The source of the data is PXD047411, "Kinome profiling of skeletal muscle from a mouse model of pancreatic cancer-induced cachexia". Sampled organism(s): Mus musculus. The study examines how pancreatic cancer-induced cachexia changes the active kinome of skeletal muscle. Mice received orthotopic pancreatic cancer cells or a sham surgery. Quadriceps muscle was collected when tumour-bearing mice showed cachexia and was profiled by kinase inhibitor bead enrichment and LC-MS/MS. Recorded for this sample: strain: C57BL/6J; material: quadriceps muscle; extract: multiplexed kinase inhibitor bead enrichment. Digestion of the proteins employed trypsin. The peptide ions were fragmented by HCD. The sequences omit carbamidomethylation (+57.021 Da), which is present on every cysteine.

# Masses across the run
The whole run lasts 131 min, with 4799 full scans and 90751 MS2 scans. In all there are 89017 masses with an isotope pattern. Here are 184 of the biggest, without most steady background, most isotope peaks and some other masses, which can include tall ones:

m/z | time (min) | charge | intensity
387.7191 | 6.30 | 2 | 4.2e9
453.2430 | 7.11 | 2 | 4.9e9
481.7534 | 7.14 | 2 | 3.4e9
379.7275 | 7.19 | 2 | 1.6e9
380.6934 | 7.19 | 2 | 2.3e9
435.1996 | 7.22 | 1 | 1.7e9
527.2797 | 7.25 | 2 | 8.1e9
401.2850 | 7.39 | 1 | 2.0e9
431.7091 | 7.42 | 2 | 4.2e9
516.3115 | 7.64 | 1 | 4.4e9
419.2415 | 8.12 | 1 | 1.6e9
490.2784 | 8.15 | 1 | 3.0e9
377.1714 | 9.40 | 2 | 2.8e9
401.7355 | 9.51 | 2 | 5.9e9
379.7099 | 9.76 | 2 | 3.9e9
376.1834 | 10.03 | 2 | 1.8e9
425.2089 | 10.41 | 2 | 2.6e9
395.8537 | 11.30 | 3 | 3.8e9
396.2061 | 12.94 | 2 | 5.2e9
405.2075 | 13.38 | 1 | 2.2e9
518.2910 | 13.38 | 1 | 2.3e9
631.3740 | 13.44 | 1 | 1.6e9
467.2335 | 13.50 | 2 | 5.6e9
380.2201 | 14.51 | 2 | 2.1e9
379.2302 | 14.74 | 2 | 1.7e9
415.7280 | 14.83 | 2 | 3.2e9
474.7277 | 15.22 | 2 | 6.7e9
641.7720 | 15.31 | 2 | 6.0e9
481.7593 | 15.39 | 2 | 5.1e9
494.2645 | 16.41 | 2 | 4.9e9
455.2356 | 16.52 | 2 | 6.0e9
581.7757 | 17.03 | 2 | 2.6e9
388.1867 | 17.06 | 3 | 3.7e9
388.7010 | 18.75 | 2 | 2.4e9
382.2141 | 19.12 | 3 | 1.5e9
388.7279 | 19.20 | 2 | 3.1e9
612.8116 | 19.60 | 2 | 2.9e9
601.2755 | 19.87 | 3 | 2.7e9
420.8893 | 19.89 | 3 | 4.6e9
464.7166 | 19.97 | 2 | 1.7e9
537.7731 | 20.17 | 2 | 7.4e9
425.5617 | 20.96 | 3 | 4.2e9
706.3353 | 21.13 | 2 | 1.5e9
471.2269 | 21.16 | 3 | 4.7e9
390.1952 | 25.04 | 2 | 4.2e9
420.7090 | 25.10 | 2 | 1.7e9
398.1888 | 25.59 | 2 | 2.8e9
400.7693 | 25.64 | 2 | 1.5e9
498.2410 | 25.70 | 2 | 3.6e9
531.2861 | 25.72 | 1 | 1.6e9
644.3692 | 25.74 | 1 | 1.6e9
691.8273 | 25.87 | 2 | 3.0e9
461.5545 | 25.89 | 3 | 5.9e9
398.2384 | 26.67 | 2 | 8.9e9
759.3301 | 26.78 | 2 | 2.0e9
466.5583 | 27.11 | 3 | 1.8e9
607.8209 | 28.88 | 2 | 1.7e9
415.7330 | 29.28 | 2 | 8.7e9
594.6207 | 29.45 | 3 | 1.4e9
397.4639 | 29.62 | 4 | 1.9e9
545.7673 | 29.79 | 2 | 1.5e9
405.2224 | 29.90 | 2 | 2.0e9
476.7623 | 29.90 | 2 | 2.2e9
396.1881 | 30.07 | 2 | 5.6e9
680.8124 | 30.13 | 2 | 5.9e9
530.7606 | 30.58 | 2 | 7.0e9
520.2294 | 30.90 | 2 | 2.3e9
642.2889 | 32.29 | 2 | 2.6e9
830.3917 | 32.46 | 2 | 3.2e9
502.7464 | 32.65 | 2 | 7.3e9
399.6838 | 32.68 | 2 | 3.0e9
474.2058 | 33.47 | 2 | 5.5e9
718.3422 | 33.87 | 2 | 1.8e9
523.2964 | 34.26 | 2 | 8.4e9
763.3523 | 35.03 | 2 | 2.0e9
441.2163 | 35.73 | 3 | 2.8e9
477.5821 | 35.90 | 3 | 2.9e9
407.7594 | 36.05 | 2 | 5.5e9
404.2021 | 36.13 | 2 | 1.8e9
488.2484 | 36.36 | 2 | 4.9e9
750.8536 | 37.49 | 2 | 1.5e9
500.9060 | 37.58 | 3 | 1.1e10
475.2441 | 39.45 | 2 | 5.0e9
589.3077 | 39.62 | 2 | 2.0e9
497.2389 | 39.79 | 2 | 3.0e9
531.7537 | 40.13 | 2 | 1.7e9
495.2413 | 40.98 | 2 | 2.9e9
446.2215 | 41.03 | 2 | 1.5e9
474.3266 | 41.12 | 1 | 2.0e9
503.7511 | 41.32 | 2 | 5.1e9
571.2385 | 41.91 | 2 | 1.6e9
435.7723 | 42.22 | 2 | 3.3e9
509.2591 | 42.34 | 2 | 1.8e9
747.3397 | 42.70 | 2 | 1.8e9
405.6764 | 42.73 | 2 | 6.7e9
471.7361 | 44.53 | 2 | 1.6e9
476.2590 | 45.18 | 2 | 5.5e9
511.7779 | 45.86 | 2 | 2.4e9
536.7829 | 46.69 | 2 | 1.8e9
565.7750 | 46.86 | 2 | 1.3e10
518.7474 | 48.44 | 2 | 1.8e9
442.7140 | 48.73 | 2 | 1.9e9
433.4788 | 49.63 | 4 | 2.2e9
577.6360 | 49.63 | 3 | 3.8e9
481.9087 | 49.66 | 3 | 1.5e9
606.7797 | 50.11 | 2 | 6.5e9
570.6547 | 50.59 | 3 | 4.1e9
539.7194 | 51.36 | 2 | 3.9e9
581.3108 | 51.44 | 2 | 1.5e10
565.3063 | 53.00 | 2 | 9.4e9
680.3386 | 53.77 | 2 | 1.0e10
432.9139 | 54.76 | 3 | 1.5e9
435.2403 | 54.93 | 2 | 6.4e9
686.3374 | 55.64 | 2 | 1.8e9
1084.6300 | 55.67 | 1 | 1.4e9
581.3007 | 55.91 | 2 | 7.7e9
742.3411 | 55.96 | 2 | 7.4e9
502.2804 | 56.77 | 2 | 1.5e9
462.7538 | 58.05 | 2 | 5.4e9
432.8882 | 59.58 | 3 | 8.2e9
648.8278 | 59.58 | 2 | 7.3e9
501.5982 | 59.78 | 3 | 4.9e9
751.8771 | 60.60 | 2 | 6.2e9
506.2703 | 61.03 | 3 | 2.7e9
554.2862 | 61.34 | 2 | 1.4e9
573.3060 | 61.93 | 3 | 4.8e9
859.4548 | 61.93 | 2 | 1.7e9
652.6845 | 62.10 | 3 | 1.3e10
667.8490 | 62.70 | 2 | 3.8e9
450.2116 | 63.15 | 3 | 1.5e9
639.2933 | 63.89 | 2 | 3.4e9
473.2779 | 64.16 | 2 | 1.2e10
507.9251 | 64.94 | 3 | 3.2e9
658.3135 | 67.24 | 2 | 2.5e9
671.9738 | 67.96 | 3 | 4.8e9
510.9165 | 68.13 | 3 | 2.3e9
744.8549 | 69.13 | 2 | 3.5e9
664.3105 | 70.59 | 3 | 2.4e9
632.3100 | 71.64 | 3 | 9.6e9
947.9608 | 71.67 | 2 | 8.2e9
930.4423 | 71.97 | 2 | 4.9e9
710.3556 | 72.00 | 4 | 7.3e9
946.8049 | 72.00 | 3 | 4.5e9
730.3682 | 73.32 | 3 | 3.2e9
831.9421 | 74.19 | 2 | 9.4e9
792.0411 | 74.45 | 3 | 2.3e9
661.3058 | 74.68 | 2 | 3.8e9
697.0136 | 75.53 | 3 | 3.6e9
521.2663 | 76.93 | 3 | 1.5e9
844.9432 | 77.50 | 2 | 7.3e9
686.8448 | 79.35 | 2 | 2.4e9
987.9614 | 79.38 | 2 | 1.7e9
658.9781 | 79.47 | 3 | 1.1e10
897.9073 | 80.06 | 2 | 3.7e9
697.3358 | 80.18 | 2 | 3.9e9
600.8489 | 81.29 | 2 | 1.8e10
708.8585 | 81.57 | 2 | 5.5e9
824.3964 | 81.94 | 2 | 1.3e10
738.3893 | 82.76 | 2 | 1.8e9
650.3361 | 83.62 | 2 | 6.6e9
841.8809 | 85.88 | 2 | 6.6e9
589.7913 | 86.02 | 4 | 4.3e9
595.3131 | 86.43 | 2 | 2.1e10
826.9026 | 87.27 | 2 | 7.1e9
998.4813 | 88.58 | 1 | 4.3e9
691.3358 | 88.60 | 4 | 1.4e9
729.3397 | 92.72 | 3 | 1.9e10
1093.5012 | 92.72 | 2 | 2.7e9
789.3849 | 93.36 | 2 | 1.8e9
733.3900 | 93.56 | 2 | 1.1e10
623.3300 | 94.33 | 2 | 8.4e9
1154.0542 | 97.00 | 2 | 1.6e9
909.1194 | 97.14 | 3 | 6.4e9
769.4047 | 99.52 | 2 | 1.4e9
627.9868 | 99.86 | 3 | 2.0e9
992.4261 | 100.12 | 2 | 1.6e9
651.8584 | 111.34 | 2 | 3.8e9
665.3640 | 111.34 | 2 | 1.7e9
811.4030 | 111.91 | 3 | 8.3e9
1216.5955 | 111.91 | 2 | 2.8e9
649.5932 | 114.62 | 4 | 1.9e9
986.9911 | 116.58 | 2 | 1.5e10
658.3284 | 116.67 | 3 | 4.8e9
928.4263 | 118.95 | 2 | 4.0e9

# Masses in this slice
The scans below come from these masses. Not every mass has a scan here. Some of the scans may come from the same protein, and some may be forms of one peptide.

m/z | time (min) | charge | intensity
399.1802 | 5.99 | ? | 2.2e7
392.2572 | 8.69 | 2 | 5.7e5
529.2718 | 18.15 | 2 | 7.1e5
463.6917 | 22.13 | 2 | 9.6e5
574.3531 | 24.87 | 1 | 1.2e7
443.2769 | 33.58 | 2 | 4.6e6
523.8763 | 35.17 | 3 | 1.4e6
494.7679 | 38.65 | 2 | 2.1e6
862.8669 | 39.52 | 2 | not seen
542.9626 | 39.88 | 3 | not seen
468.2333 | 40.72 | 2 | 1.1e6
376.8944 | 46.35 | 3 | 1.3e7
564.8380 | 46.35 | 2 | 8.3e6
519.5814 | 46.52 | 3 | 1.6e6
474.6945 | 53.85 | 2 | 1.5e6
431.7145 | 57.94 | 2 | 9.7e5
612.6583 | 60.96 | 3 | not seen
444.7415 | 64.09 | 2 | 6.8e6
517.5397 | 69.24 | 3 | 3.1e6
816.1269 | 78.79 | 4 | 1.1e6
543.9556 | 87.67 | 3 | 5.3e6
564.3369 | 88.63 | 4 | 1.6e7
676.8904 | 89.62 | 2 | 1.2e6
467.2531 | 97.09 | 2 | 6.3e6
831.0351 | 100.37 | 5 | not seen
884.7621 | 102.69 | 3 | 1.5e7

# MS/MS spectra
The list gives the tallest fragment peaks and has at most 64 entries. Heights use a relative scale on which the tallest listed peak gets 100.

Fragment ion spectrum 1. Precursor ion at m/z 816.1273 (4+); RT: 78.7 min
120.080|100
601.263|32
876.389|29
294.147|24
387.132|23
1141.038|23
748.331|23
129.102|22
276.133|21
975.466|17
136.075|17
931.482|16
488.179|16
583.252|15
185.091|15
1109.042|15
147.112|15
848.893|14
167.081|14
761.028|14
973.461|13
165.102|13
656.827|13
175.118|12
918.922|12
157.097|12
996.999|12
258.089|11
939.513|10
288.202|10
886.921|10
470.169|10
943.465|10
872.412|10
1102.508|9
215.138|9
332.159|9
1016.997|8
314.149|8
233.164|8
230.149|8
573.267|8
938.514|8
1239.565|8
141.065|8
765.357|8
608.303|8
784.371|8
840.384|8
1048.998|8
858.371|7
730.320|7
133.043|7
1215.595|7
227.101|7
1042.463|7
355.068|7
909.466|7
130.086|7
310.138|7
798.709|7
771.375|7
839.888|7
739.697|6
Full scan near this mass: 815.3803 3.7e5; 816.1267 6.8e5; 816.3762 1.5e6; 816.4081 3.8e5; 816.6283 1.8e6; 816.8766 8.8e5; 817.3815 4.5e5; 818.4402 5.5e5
Peptide candidates:
1) CPETLFQPSFLGMESCGIHETTFNSIMK: tentative, 40%
Peak identities: y1 147.11; b2 258.09; b3 387.13; b4 488.18; b5 601.26; b6 748.33; b7 876.39; y1-H2O 129.10; y1-NH3 130.09; b4-H2O 470.17; b5-H2O 583.25; b6-H2O 730.32; b7-H2O 858.37; b9-H2O 1042.46; a1 133.04; a5 573.27; internal-PSF-H2O 314.15; internal-PSF 332.16; immonium F 120.08

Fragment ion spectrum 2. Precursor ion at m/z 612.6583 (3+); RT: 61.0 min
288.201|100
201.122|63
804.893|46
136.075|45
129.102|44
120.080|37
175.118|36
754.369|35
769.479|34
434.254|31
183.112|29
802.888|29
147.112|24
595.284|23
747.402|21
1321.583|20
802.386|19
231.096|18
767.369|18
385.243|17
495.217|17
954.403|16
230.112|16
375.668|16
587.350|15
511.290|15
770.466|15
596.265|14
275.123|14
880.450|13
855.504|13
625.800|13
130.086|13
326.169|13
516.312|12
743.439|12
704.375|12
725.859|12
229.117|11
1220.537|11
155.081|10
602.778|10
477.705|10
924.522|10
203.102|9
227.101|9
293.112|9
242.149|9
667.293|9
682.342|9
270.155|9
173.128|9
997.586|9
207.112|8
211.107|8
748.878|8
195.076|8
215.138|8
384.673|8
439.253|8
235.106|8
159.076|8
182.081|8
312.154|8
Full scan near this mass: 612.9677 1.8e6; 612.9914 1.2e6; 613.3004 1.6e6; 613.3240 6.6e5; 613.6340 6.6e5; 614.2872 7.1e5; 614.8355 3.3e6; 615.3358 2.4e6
Peptide candidates:
1) HHYTQTADLPEVLLAK: fairly confident, 90%
Peak identities: y1 147.11; y7 769.48; y7^2 385.24; y9 997.59; b2 275.12; b5 667.29; b6^2 384.67; b8 954.40; b8^2 477.71; y1-H2O 129.10; y1-NH3 130.09; y2-NH3 201.12; b6-H2O^2 375.67; internal-DLP 326.17; internal-LPEV 439.25; immonium Y 136.08

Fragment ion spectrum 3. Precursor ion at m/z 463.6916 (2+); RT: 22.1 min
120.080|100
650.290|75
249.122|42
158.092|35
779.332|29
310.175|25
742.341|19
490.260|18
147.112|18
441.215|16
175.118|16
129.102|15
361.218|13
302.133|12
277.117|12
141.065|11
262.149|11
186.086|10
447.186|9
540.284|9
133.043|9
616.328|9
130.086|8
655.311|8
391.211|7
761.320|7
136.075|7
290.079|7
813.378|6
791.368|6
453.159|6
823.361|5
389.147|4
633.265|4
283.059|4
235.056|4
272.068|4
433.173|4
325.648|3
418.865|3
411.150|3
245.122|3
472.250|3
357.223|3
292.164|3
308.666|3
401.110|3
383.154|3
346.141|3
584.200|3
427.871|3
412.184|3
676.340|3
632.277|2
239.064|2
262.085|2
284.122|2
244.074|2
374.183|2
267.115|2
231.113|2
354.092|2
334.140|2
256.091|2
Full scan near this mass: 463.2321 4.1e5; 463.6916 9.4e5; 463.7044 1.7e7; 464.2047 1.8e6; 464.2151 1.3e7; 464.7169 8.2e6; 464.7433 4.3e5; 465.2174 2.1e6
Peptide candidates: unknown

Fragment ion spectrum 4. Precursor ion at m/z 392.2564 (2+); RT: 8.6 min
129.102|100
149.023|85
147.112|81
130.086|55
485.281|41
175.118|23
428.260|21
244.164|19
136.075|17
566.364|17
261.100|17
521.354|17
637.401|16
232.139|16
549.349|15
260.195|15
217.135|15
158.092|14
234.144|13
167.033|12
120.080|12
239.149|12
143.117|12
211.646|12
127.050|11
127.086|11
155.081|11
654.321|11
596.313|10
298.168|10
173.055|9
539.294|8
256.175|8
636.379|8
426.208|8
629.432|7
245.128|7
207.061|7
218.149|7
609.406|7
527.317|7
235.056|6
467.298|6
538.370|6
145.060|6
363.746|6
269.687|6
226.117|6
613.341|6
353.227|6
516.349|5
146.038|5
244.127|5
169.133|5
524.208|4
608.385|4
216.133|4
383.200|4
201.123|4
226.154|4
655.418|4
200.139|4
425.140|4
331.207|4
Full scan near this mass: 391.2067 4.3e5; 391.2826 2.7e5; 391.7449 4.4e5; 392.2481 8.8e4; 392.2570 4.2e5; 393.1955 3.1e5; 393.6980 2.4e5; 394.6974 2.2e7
Peptide candidates:
1) KIGPQLK: leaning, 80%
Peak identities: y1 147.11; y2 260.20; y6 655.42; b6 637.40; y1-H2O 129.10; y1-NH3 130.09; y4-H2O 467.30; a6 609.41

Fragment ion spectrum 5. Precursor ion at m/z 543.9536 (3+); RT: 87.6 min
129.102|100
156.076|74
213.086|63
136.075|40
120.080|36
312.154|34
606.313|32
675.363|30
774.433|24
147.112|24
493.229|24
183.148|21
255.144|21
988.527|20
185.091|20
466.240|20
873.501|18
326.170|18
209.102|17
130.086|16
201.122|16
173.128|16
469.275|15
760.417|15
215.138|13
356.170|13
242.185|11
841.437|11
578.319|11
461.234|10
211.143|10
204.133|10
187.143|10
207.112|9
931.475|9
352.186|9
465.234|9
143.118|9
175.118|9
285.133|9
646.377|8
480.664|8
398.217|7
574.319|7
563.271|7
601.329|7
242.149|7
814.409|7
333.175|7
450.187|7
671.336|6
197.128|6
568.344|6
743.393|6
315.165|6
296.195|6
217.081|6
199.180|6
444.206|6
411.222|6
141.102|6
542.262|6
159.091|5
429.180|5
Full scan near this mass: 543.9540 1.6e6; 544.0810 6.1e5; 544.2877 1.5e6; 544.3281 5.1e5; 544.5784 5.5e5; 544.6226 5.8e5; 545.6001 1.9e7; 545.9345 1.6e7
Peptide candidates:
1) AHFHLPLDMVTLVH: confident, 99%
Peak identities: y1 156.08; y2 255.14; y4 469.28; y5 568.34; y7 814.41; b2 209.10; b3 356.17; b4 493.23; b5 606.31; b6^2 352.19; b8 931.48; b8^2 466.24; a4 465.23; a5 578.32; internal-PLD 326.17; internal-FHL 398.22; immonium F 120.08

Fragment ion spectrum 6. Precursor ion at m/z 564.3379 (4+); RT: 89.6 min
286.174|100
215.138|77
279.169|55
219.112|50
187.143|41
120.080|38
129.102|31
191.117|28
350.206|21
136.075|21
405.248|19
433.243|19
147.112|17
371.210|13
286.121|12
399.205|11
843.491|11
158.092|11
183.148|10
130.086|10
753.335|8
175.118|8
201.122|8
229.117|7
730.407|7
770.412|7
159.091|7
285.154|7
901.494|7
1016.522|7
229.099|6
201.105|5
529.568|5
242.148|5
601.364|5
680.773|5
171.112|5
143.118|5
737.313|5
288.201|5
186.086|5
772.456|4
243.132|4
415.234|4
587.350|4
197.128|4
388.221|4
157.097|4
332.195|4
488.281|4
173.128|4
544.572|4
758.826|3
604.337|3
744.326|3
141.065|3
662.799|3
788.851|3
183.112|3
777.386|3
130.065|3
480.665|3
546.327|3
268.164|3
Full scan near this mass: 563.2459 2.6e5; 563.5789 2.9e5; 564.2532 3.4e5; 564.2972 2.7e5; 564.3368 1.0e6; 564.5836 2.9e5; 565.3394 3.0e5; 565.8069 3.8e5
Peptide candidates: no peptide assigned

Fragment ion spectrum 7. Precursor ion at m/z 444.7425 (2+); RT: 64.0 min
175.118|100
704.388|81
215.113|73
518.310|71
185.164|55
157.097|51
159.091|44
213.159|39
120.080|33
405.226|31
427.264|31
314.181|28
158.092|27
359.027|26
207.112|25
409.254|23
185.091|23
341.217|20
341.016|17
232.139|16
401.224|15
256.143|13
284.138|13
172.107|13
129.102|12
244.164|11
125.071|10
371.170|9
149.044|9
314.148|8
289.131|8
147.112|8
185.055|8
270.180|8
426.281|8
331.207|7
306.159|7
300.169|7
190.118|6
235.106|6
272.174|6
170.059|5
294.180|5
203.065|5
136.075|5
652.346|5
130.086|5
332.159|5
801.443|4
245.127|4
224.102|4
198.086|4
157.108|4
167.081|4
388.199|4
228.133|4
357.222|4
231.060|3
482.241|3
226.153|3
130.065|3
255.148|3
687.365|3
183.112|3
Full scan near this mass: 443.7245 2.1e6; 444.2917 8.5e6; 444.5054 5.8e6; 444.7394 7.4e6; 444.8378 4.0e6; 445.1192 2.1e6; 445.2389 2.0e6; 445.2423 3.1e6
Peptide candidates:
1) SPWLVMR: confident, 99%
Peak identities: y1 175.12; y2 306.16; y3 405.23; y4 518.31; y5 704.39; y6 801.44; y6^2 401.22; b2 185.09; b3 371.17; y1-H2O 157.11; y1-NH3 158.09; y2-NH3 289.13; y3-NH3 388.20; y5-NH3 687.37; b2-H2O 167.08; a2 157.10; internal-LV-CO 185.16; internal-LV 213.16; internal-PW-CO 256.14; internal-WL-CO 272.17; internal-PW 284.14; internal-WL 300.17; immonium W 159.09

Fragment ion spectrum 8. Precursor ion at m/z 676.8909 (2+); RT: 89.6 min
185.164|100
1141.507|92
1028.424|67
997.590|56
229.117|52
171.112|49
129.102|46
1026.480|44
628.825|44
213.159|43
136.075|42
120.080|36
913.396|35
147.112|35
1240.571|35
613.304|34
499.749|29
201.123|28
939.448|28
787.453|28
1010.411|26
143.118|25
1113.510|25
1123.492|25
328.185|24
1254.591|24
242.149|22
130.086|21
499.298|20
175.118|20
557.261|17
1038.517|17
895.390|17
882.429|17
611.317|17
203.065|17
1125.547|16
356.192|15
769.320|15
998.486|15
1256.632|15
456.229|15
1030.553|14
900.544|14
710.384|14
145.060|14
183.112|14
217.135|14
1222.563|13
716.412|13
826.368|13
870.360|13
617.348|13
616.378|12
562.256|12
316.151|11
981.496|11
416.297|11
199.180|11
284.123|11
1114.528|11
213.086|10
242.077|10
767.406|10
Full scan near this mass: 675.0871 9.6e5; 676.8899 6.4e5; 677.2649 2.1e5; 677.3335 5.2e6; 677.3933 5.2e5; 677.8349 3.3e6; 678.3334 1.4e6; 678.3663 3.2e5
Peptide candidates:
1) IGANPLAVDLLEK: confident, 99%
Peak identities: y1 147.11; y5 617.35; y6 716.41; y7 787.45; y8 900.54; y9 997.59; y9^2 499.30; b2 171.11; b3 242.15; b4 356.19; y1-H2O 129.10; y1-NH3 130.09; a2 143.12

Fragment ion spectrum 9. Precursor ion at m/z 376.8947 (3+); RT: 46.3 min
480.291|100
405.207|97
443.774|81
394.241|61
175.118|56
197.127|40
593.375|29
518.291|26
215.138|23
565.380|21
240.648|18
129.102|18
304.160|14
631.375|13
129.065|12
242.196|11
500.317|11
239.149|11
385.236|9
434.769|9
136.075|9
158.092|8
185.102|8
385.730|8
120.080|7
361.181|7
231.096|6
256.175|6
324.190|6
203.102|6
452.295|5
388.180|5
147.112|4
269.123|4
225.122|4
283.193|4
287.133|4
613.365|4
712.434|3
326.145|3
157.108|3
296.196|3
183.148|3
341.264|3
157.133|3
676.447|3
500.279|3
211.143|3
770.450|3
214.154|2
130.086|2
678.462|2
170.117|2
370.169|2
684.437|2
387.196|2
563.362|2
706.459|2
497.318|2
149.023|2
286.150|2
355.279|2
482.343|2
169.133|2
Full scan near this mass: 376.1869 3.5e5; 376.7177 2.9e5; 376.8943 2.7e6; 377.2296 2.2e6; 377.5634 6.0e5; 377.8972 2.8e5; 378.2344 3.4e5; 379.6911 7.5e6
Peptide candidates:
1) RVILTELER: confident, 98%
Peak identities: y1 175.12; y2 304.16; b2 256.18; b4 482.34; b6 712.43; y1-H2O 157.11; y1-NH3 158.09; y2-H2O 286.15; y2-NH3 287.13; b2-NH3 239.15; b2-NH3^2 120.08; b5-H2O 565.38; b5-H2O^2 283.19; a3 341.26; a6 684.44

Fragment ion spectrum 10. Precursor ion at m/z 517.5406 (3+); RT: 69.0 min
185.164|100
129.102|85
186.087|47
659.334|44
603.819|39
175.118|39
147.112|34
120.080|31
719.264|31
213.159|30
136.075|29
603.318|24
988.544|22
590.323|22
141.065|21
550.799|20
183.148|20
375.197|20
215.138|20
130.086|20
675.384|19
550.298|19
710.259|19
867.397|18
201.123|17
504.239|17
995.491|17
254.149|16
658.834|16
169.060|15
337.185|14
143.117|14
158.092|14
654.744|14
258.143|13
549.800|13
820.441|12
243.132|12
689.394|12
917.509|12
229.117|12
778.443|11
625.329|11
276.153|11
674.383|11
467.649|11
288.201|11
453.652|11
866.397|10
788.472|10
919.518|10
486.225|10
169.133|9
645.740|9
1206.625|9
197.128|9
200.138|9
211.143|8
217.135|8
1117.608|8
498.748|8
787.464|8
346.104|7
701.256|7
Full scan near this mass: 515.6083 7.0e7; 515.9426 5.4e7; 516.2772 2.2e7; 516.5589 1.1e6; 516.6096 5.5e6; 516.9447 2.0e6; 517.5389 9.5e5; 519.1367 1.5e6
Peptide candidates: unknown

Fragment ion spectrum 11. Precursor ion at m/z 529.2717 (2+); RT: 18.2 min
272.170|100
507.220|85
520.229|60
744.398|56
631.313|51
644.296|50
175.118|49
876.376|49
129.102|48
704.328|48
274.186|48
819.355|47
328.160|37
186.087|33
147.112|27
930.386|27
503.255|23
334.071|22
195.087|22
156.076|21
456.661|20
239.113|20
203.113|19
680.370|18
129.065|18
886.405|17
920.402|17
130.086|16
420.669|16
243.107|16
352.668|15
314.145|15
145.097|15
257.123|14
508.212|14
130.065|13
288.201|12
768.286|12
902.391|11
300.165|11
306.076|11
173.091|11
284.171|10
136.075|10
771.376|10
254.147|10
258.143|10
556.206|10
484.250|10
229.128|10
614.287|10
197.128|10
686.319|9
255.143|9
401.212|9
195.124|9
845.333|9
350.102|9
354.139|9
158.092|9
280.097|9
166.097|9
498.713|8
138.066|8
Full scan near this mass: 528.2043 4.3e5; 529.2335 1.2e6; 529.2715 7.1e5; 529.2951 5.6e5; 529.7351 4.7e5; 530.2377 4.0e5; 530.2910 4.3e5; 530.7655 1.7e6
Peptide candidates:
1) AGGQLQNDVR: confident, 99%
Peak identities: y1 175.12; y2 274.19; y4 503.26; y5 631.31; y6 744.40; b2 129.07; b3 186.09; b4 314.15; y5-NH3 614.29; a3 158.09; internal-GGQ 243.11; internal-QLQN 484.25

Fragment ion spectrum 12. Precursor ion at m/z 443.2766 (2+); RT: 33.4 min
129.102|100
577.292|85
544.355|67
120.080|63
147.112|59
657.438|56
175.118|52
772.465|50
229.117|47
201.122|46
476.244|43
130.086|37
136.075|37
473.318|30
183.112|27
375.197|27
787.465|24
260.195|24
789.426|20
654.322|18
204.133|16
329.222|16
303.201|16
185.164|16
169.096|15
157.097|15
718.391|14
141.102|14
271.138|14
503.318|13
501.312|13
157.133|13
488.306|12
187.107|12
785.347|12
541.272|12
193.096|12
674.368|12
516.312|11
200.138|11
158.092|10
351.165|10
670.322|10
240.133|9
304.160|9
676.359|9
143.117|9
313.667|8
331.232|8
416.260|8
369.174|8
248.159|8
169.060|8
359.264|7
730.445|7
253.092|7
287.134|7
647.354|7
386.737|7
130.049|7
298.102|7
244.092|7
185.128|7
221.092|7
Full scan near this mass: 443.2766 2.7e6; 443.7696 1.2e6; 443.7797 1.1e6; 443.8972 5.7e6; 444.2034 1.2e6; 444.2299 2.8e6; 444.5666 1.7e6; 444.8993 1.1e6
Peptide candidates:
1) EVIKQLR: leaning, 70%
2) LDIIRQK: doubtful, 10%
Peak identities, taking the likeliest candidate: y1 175.12; y3 416.26; y4 544.36; y5 657.44; y5^2 329.22; b2 229.12; y1-NH3 158.09; a2 201.12

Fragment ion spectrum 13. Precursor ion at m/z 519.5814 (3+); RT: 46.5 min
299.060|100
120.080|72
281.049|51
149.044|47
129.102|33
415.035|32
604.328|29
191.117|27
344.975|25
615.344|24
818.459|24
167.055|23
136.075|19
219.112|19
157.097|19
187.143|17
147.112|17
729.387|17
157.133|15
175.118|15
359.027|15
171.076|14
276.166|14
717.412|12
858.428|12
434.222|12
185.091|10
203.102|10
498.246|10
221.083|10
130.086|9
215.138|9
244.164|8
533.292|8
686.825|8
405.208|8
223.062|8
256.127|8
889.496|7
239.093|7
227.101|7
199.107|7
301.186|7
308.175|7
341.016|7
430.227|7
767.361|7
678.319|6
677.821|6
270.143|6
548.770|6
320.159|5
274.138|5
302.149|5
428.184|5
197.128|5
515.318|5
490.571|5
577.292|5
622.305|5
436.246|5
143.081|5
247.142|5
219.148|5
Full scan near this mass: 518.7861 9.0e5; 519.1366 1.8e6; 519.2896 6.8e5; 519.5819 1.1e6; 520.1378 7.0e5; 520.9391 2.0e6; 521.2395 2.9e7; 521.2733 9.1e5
Peptide candidates:
1) SPEFTHENPLETR: confident, 99%
Peak identities: y1 175.12; y2 276.17; y3 405.21; y5 615.34; y5^2 308.18; y6 729.39; y7 858.43; y8^2 498.25; y9^2 548.77; y10^2 622.31; y11^2 686.83; y12^3 490.57; b2 185.09; y11-H2O^2 677.82; a2 157.10; immonium F 120.08; y11-H2O^2 13C 678.32

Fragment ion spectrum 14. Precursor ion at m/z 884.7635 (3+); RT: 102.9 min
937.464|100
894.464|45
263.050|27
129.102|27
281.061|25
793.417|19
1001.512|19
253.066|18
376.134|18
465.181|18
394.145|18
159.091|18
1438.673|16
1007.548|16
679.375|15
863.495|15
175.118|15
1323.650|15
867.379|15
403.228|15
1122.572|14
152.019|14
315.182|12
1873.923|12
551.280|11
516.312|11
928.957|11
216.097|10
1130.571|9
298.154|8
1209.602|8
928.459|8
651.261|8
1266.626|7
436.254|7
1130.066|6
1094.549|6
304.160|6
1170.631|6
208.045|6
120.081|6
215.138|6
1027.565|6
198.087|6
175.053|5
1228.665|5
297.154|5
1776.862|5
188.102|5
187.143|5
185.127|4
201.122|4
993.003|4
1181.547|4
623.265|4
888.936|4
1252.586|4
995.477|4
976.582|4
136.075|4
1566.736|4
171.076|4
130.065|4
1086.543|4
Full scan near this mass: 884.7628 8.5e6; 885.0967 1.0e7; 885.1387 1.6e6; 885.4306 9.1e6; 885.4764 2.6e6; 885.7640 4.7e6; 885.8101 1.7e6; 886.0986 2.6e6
Peptide candidates: unidentified

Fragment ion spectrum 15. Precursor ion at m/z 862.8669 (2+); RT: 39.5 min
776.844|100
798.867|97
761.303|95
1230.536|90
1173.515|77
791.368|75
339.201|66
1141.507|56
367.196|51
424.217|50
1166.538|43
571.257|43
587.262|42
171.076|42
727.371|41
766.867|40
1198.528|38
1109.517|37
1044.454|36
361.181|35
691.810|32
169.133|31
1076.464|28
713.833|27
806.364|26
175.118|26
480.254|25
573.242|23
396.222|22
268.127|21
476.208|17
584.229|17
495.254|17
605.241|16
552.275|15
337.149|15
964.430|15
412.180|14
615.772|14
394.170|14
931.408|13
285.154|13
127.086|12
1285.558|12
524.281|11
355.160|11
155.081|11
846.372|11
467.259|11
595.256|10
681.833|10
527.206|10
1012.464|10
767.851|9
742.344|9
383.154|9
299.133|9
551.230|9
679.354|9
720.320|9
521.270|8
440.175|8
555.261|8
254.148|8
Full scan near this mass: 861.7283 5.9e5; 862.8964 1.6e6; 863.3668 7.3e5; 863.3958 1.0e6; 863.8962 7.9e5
Peptide candidates:
1) GDP[Oxidation]GPSGPP[Oxidation]GIP[Oxidation]GDDGER: leaning, 75%
Peak identities: y1 175.12; y3 361.18; y4 476.21; y7 761.30; y9 931.41; y10 1044.45; y11 1141.51; y11^2 571.26; y12 1198.53; y13 1285.56; y14^2 691.81; y15^2 720.32; y16^2 776.84; b5 440.18; b6 527.21; b7 584.23; b11 964.43; a5 412.18; internal-P[Oxidation]GP 268.13; internal-GPSG 299.13; internal-P[Oxidation]GPS 355.16; internal-DP[Oxidation]GP 383.15

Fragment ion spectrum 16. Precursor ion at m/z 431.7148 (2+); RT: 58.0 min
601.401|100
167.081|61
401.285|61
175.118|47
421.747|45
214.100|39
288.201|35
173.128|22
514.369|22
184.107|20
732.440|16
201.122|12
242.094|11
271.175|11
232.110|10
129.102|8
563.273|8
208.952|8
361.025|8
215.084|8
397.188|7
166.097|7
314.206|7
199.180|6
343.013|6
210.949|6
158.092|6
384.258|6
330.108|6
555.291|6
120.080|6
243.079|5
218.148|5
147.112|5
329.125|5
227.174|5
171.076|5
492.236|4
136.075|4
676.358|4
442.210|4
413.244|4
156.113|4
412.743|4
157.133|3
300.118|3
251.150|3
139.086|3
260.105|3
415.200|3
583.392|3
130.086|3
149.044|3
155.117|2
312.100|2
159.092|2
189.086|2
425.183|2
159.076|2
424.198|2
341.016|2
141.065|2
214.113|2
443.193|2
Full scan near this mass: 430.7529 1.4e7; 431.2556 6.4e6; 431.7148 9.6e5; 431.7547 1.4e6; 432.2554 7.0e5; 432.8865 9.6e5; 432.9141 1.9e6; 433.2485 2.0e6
Peptide candidates:
1) ADLAWMR: fairly confident, 90%
Peak identities: y1 175.12; y3 492.24; y4 563.27; y5 676.36; y1-NH3 158.09; a2 159.08; immonium W 159.09

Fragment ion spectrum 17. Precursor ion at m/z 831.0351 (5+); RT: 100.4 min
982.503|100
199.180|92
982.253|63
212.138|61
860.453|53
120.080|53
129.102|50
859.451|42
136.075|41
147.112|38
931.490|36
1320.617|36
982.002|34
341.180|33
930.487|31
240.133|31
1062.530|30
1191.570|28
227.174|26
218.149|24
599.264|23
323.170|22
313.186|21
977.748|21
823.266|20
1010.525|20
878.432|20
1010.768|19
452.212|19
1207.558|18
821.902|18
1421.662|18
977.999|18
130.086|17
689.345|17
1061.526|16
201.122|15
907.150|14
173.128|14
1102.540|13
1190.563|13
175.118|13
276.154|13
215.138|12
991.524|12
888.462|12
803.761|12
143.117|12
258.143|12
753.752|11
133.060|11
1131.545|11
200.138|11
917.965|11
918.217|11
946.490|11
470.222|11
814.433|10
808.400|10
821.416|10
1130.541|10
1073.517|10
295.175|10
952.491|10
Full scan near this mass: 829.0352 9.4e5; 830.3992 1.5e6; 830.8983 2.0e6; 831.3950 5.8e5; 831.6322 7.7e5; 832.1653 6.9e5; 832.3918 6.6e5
Peptide candidates: not identified

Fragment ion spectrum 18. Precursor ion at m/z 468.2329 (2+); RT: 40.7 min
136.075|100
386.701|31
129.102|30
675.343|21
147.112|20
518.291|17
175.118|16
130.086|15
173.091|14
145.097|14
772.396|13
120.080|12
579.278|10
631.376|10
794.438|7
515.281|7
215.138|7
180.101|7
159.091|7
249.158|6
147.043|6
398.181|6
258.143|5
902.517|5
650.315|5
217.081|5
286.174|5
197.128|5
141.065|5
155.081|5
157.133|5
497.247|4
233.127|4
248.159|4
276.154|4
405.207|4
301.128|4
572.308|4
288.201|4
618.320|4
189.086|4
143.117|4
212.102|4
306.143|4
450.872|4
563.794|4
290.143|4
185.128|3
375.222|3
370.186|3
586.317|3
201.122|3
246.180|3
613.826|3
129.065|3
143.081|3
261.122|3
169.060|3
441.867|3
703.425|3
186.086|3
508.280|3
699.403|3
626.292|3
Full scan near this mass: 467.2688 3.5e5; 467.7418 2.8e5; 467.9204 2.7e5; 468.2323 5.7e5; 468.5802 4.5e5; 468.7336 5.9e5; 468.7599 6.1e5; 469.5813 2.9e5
Peptide candidates:
1) YPGGWVEK: fairly confident, 90%
Peak identities: y1 147.11; y2 276.15; y3 375.22; y5 618.32; y6 675.34; y7 772.40; y7^2 386.70; b2 261.12; y1-H2O 129.10; y1-NH3 130.09; y2-H2O 258.14; a2 233.13; internal-PG 155.08; internal-PGG 212.10; internal-GGW 301.13; internal-PGGW 398.18; internal-PGGWV 497.25; internal-PGGWVE 626.29; immonium Y 136.08; immonium W 159.09

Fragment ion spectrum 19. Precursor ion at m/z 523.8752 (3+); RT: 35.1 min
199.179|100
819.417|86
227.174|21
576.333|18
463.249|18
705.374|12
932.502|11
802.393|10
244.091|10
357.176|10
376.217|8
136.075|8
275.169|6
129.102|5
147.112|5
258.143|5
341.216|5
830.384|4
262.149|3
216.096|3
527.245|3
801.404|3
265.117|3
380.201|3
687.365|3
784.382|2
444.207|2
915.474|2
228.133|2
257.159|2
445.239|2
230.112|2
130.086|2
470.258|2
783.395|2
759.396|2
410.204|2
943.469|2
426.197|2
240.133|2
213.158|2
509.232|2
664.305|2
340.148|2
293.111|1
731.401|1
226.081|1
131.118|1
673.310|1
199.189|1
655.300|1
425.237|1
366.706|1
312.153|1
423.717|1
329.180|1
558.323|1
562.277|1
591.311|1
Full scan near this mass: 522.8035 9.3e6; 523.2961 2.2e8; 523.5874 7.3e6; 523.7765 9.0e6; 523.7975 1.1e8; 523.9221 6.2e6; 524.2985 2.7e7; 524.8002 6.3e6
Peptide candidates: unknown
Seems to contain ions of: LINELSTQK/2 at m/z 523.30, with y1 147.11; b2 227.17; y2 275.17; b3 341.22; y3 376.22; y4 463.25; b4 470.26; y5 576.33; y6 705.37; y7 819.42; y8 932.50

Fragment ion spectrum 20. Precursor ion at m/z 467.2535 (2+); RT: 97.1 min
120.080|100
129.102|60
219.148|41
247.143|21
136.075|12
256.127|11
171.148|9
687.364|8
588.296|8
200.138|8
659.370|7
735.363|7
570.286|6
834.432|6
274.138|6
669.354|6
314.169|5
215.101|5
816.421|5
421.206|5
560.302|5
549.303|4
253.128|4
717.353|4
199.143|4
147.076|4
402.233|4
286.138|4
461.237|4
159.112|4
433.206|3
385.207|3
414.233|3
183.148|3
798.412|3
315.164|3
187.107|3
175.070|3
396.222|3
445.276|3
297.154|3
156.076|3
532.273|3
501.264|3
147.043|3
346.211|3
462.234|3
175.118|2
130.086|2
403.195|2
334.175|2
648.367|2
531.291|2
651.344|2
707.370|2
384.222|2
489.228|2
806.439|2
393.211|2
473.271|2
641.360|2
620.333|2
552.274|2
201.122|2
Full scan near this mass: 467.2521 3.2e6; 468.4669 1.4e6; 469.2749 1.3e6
Peptide candidates:
1) VSSKVEER: leaning, 80%
Peak identities: y1 175.12; y3 433.21; y4 532.27; y7 834.43; b2 187.11; b3 274.14; b4 402.23; y7-H2O 816.42; b3-H2O 256.13; b4-H2O 384.22; b4-NH3 385.21; a2 159.11

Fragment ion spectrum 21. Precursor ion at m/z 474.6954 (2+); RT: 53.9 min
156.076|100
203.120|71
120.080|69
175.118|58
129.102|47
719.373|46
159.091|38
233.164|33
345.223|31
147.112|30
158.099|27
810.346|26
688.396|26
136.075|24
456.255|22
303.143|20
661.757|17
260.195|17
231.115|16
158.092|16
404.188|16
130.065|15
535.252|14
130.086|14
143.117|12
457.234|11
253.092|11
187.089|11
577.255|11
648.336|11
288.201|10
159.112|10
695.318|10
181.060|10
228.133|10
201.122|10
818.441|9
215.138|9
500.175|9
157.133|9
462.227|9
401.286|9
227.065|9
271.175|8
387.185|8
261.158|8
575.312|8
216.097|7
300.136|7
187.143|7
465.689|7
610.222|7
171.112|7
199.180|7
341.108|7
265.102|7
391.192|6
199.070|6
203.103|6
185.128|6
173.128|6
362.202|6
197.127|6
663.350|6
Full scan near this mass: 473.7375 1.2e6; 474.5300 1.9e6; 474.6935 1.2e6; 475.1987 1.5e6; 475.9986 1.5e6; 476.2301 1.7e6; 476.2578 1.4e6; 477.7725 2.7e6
Peptide candidates:
1) QDDWTFH: fairly confident, 90%
Peak identities: y1 156.08; y2 303.14; y3 404.19; b2-NH3 227.07; b3-H2O 341.11; a2 216.10; p-H2O^2 465.69; immonium F 120.08; immonium W 159.09

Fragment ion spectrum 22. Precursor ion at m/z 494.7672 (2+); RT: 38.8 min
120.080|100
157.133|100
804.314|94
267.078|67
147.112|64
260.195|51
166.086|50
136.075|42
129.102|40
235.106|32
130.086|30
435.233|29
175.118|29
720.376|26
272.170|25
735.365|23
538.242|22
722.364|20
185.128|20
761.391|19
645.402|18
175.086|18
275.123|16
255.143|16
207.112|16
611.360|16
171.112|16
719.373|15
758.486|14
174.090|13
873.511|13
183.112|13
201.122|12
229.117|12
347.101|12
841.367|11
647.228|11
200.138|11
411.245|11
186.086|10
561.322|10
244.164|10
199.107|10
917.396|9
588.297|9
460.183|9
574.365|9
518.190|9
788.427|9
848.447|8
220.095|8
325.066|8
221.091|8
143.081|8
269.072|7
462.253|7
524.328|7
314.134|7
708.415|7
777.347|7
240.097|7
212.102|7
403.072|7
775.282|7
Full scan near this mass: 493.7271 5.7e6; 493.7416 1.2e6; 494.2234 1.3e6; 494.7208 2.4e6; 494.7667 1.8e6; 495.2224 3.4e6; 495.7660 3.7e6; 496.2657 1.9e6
Peptide candidates:
1) ANELVSDIK: leaning, 75%
Peak identities: y1 147.11; y2 260.20; y4 462.25; y5 561.32; b2 186.09; y1-H2O 129.10; y1-NH3 130.09

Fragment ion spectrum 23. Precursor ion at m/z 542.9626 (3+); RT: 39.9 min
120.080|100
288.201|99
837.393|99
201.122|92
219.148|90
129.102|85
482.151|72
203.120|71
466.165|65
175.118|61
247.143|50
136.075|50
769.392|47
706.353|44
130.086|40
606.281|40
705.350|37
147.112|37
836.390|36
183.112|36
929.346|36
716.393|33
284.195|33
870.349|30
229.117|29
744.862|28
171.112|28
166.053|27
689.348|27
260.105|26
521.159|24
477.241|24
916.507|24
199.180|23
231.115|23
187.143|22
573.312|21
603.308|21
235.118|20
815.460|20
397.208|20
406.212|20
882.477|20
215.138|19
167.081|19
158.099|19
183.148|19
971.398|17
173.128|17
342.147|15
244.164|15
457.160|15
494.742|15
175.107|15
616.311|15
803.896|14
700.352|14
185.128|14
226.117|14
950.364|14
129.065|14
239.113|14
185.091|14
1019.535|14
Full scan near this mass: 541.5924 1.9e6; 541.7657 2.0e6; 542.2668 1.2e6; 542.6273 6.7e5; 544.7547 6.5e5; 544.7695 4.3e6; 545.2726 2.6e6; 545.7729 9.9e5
Peptide candidates:
1) HPLPQHTVLAEDLR selected as M+1: confident, 99%
Peak identities: y1 175.12; y2 288.20; y5 603.31; y6 716.39; y7 815.46; y8 916.51; b2 235.12; b5 573.31; b7^2 406.21; b7-H2O^2 397.21

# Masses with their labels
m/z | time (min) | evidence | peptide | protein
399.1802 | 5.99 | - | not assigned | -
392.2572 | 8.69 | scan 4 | KIGPQLK (uncertain) | Macf1, if the peptide is right
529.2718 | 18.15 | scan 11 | AGGQLQNDVR | Nrap
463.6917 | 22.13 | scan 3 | not assigned | -
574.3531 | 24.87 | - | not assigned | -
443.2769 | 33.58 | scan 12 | EVIKQLR (uncertain) | Myh10, if the peptide is right
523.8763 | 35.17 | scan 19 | not assigned | -
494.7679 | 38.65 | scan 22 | ANELVSDIK (uncertain) | Nrap, if the peptide is right
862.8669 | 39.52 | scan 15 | GDP[Oxidation]GPSGPP[Oxidation]GIP[Oxidation]GDDGER (uncertain) | Col5a1, if the peptide is right
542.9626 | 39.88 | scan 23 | HPLPQHTVLAEDLR selected as M+1 | Nrap
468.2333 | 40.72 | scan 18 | YPGGWVEK | Atp1a2
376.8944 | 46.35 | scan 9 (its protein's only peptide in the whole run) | RVILTELER | Bfar (rests on one peptide)
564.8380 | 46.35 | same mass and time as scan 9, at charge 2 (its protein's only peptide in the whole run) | RVILTELER | Bfar (rests on one peptide)
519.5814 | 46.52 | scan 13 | SPEFTHENPLETR | Atp1a2
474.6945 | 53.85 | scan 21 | QDDWTFH | Ndufa10
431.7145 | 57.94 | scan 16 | ADLAWMR | Nrap
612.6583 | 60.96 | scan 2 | HHYTQTADLPEVLLAK | Nrap
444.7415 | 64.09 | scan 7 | SPWLVMR | Tcap
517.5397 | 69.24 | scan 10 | not assigned | -
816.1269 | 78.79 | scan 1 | CPETLFQPSFLGMESCGIHETTFNSIMK (only a guess) | -
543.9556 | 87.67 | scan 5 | AHFHLPLDMVTLVH | Nrap
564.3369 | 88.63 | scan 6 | not assigned | -
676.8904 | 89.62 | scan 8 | IGANPLAVDLLEK | Mapk14
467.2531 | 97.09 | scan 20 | VSSKVEER (uncertain) | Macf1, if the peptide is right
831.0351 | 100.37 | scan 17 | not assigned | -
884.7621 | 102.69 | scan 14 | not assigned | -

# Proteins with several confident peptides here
- Scans 2, 5, 11, 16 and 23: 5 peptides of Nebulin-related-anchoring protein (Nrap, Q80XB4). These scans cover residues 216-225, 682-688, 1000-1015, 1109-1122 and 1137-1150 of its 1728 residues. Scan 22 may belong here too.
- Scans 13 and 18: 2 peptides of Sodium/potassium-transporting ATPase subunit alpha-2 (Atp1a2, Q6PIE5). These scans cover residues 226-238 and 1009-1016 of its 1020 residues.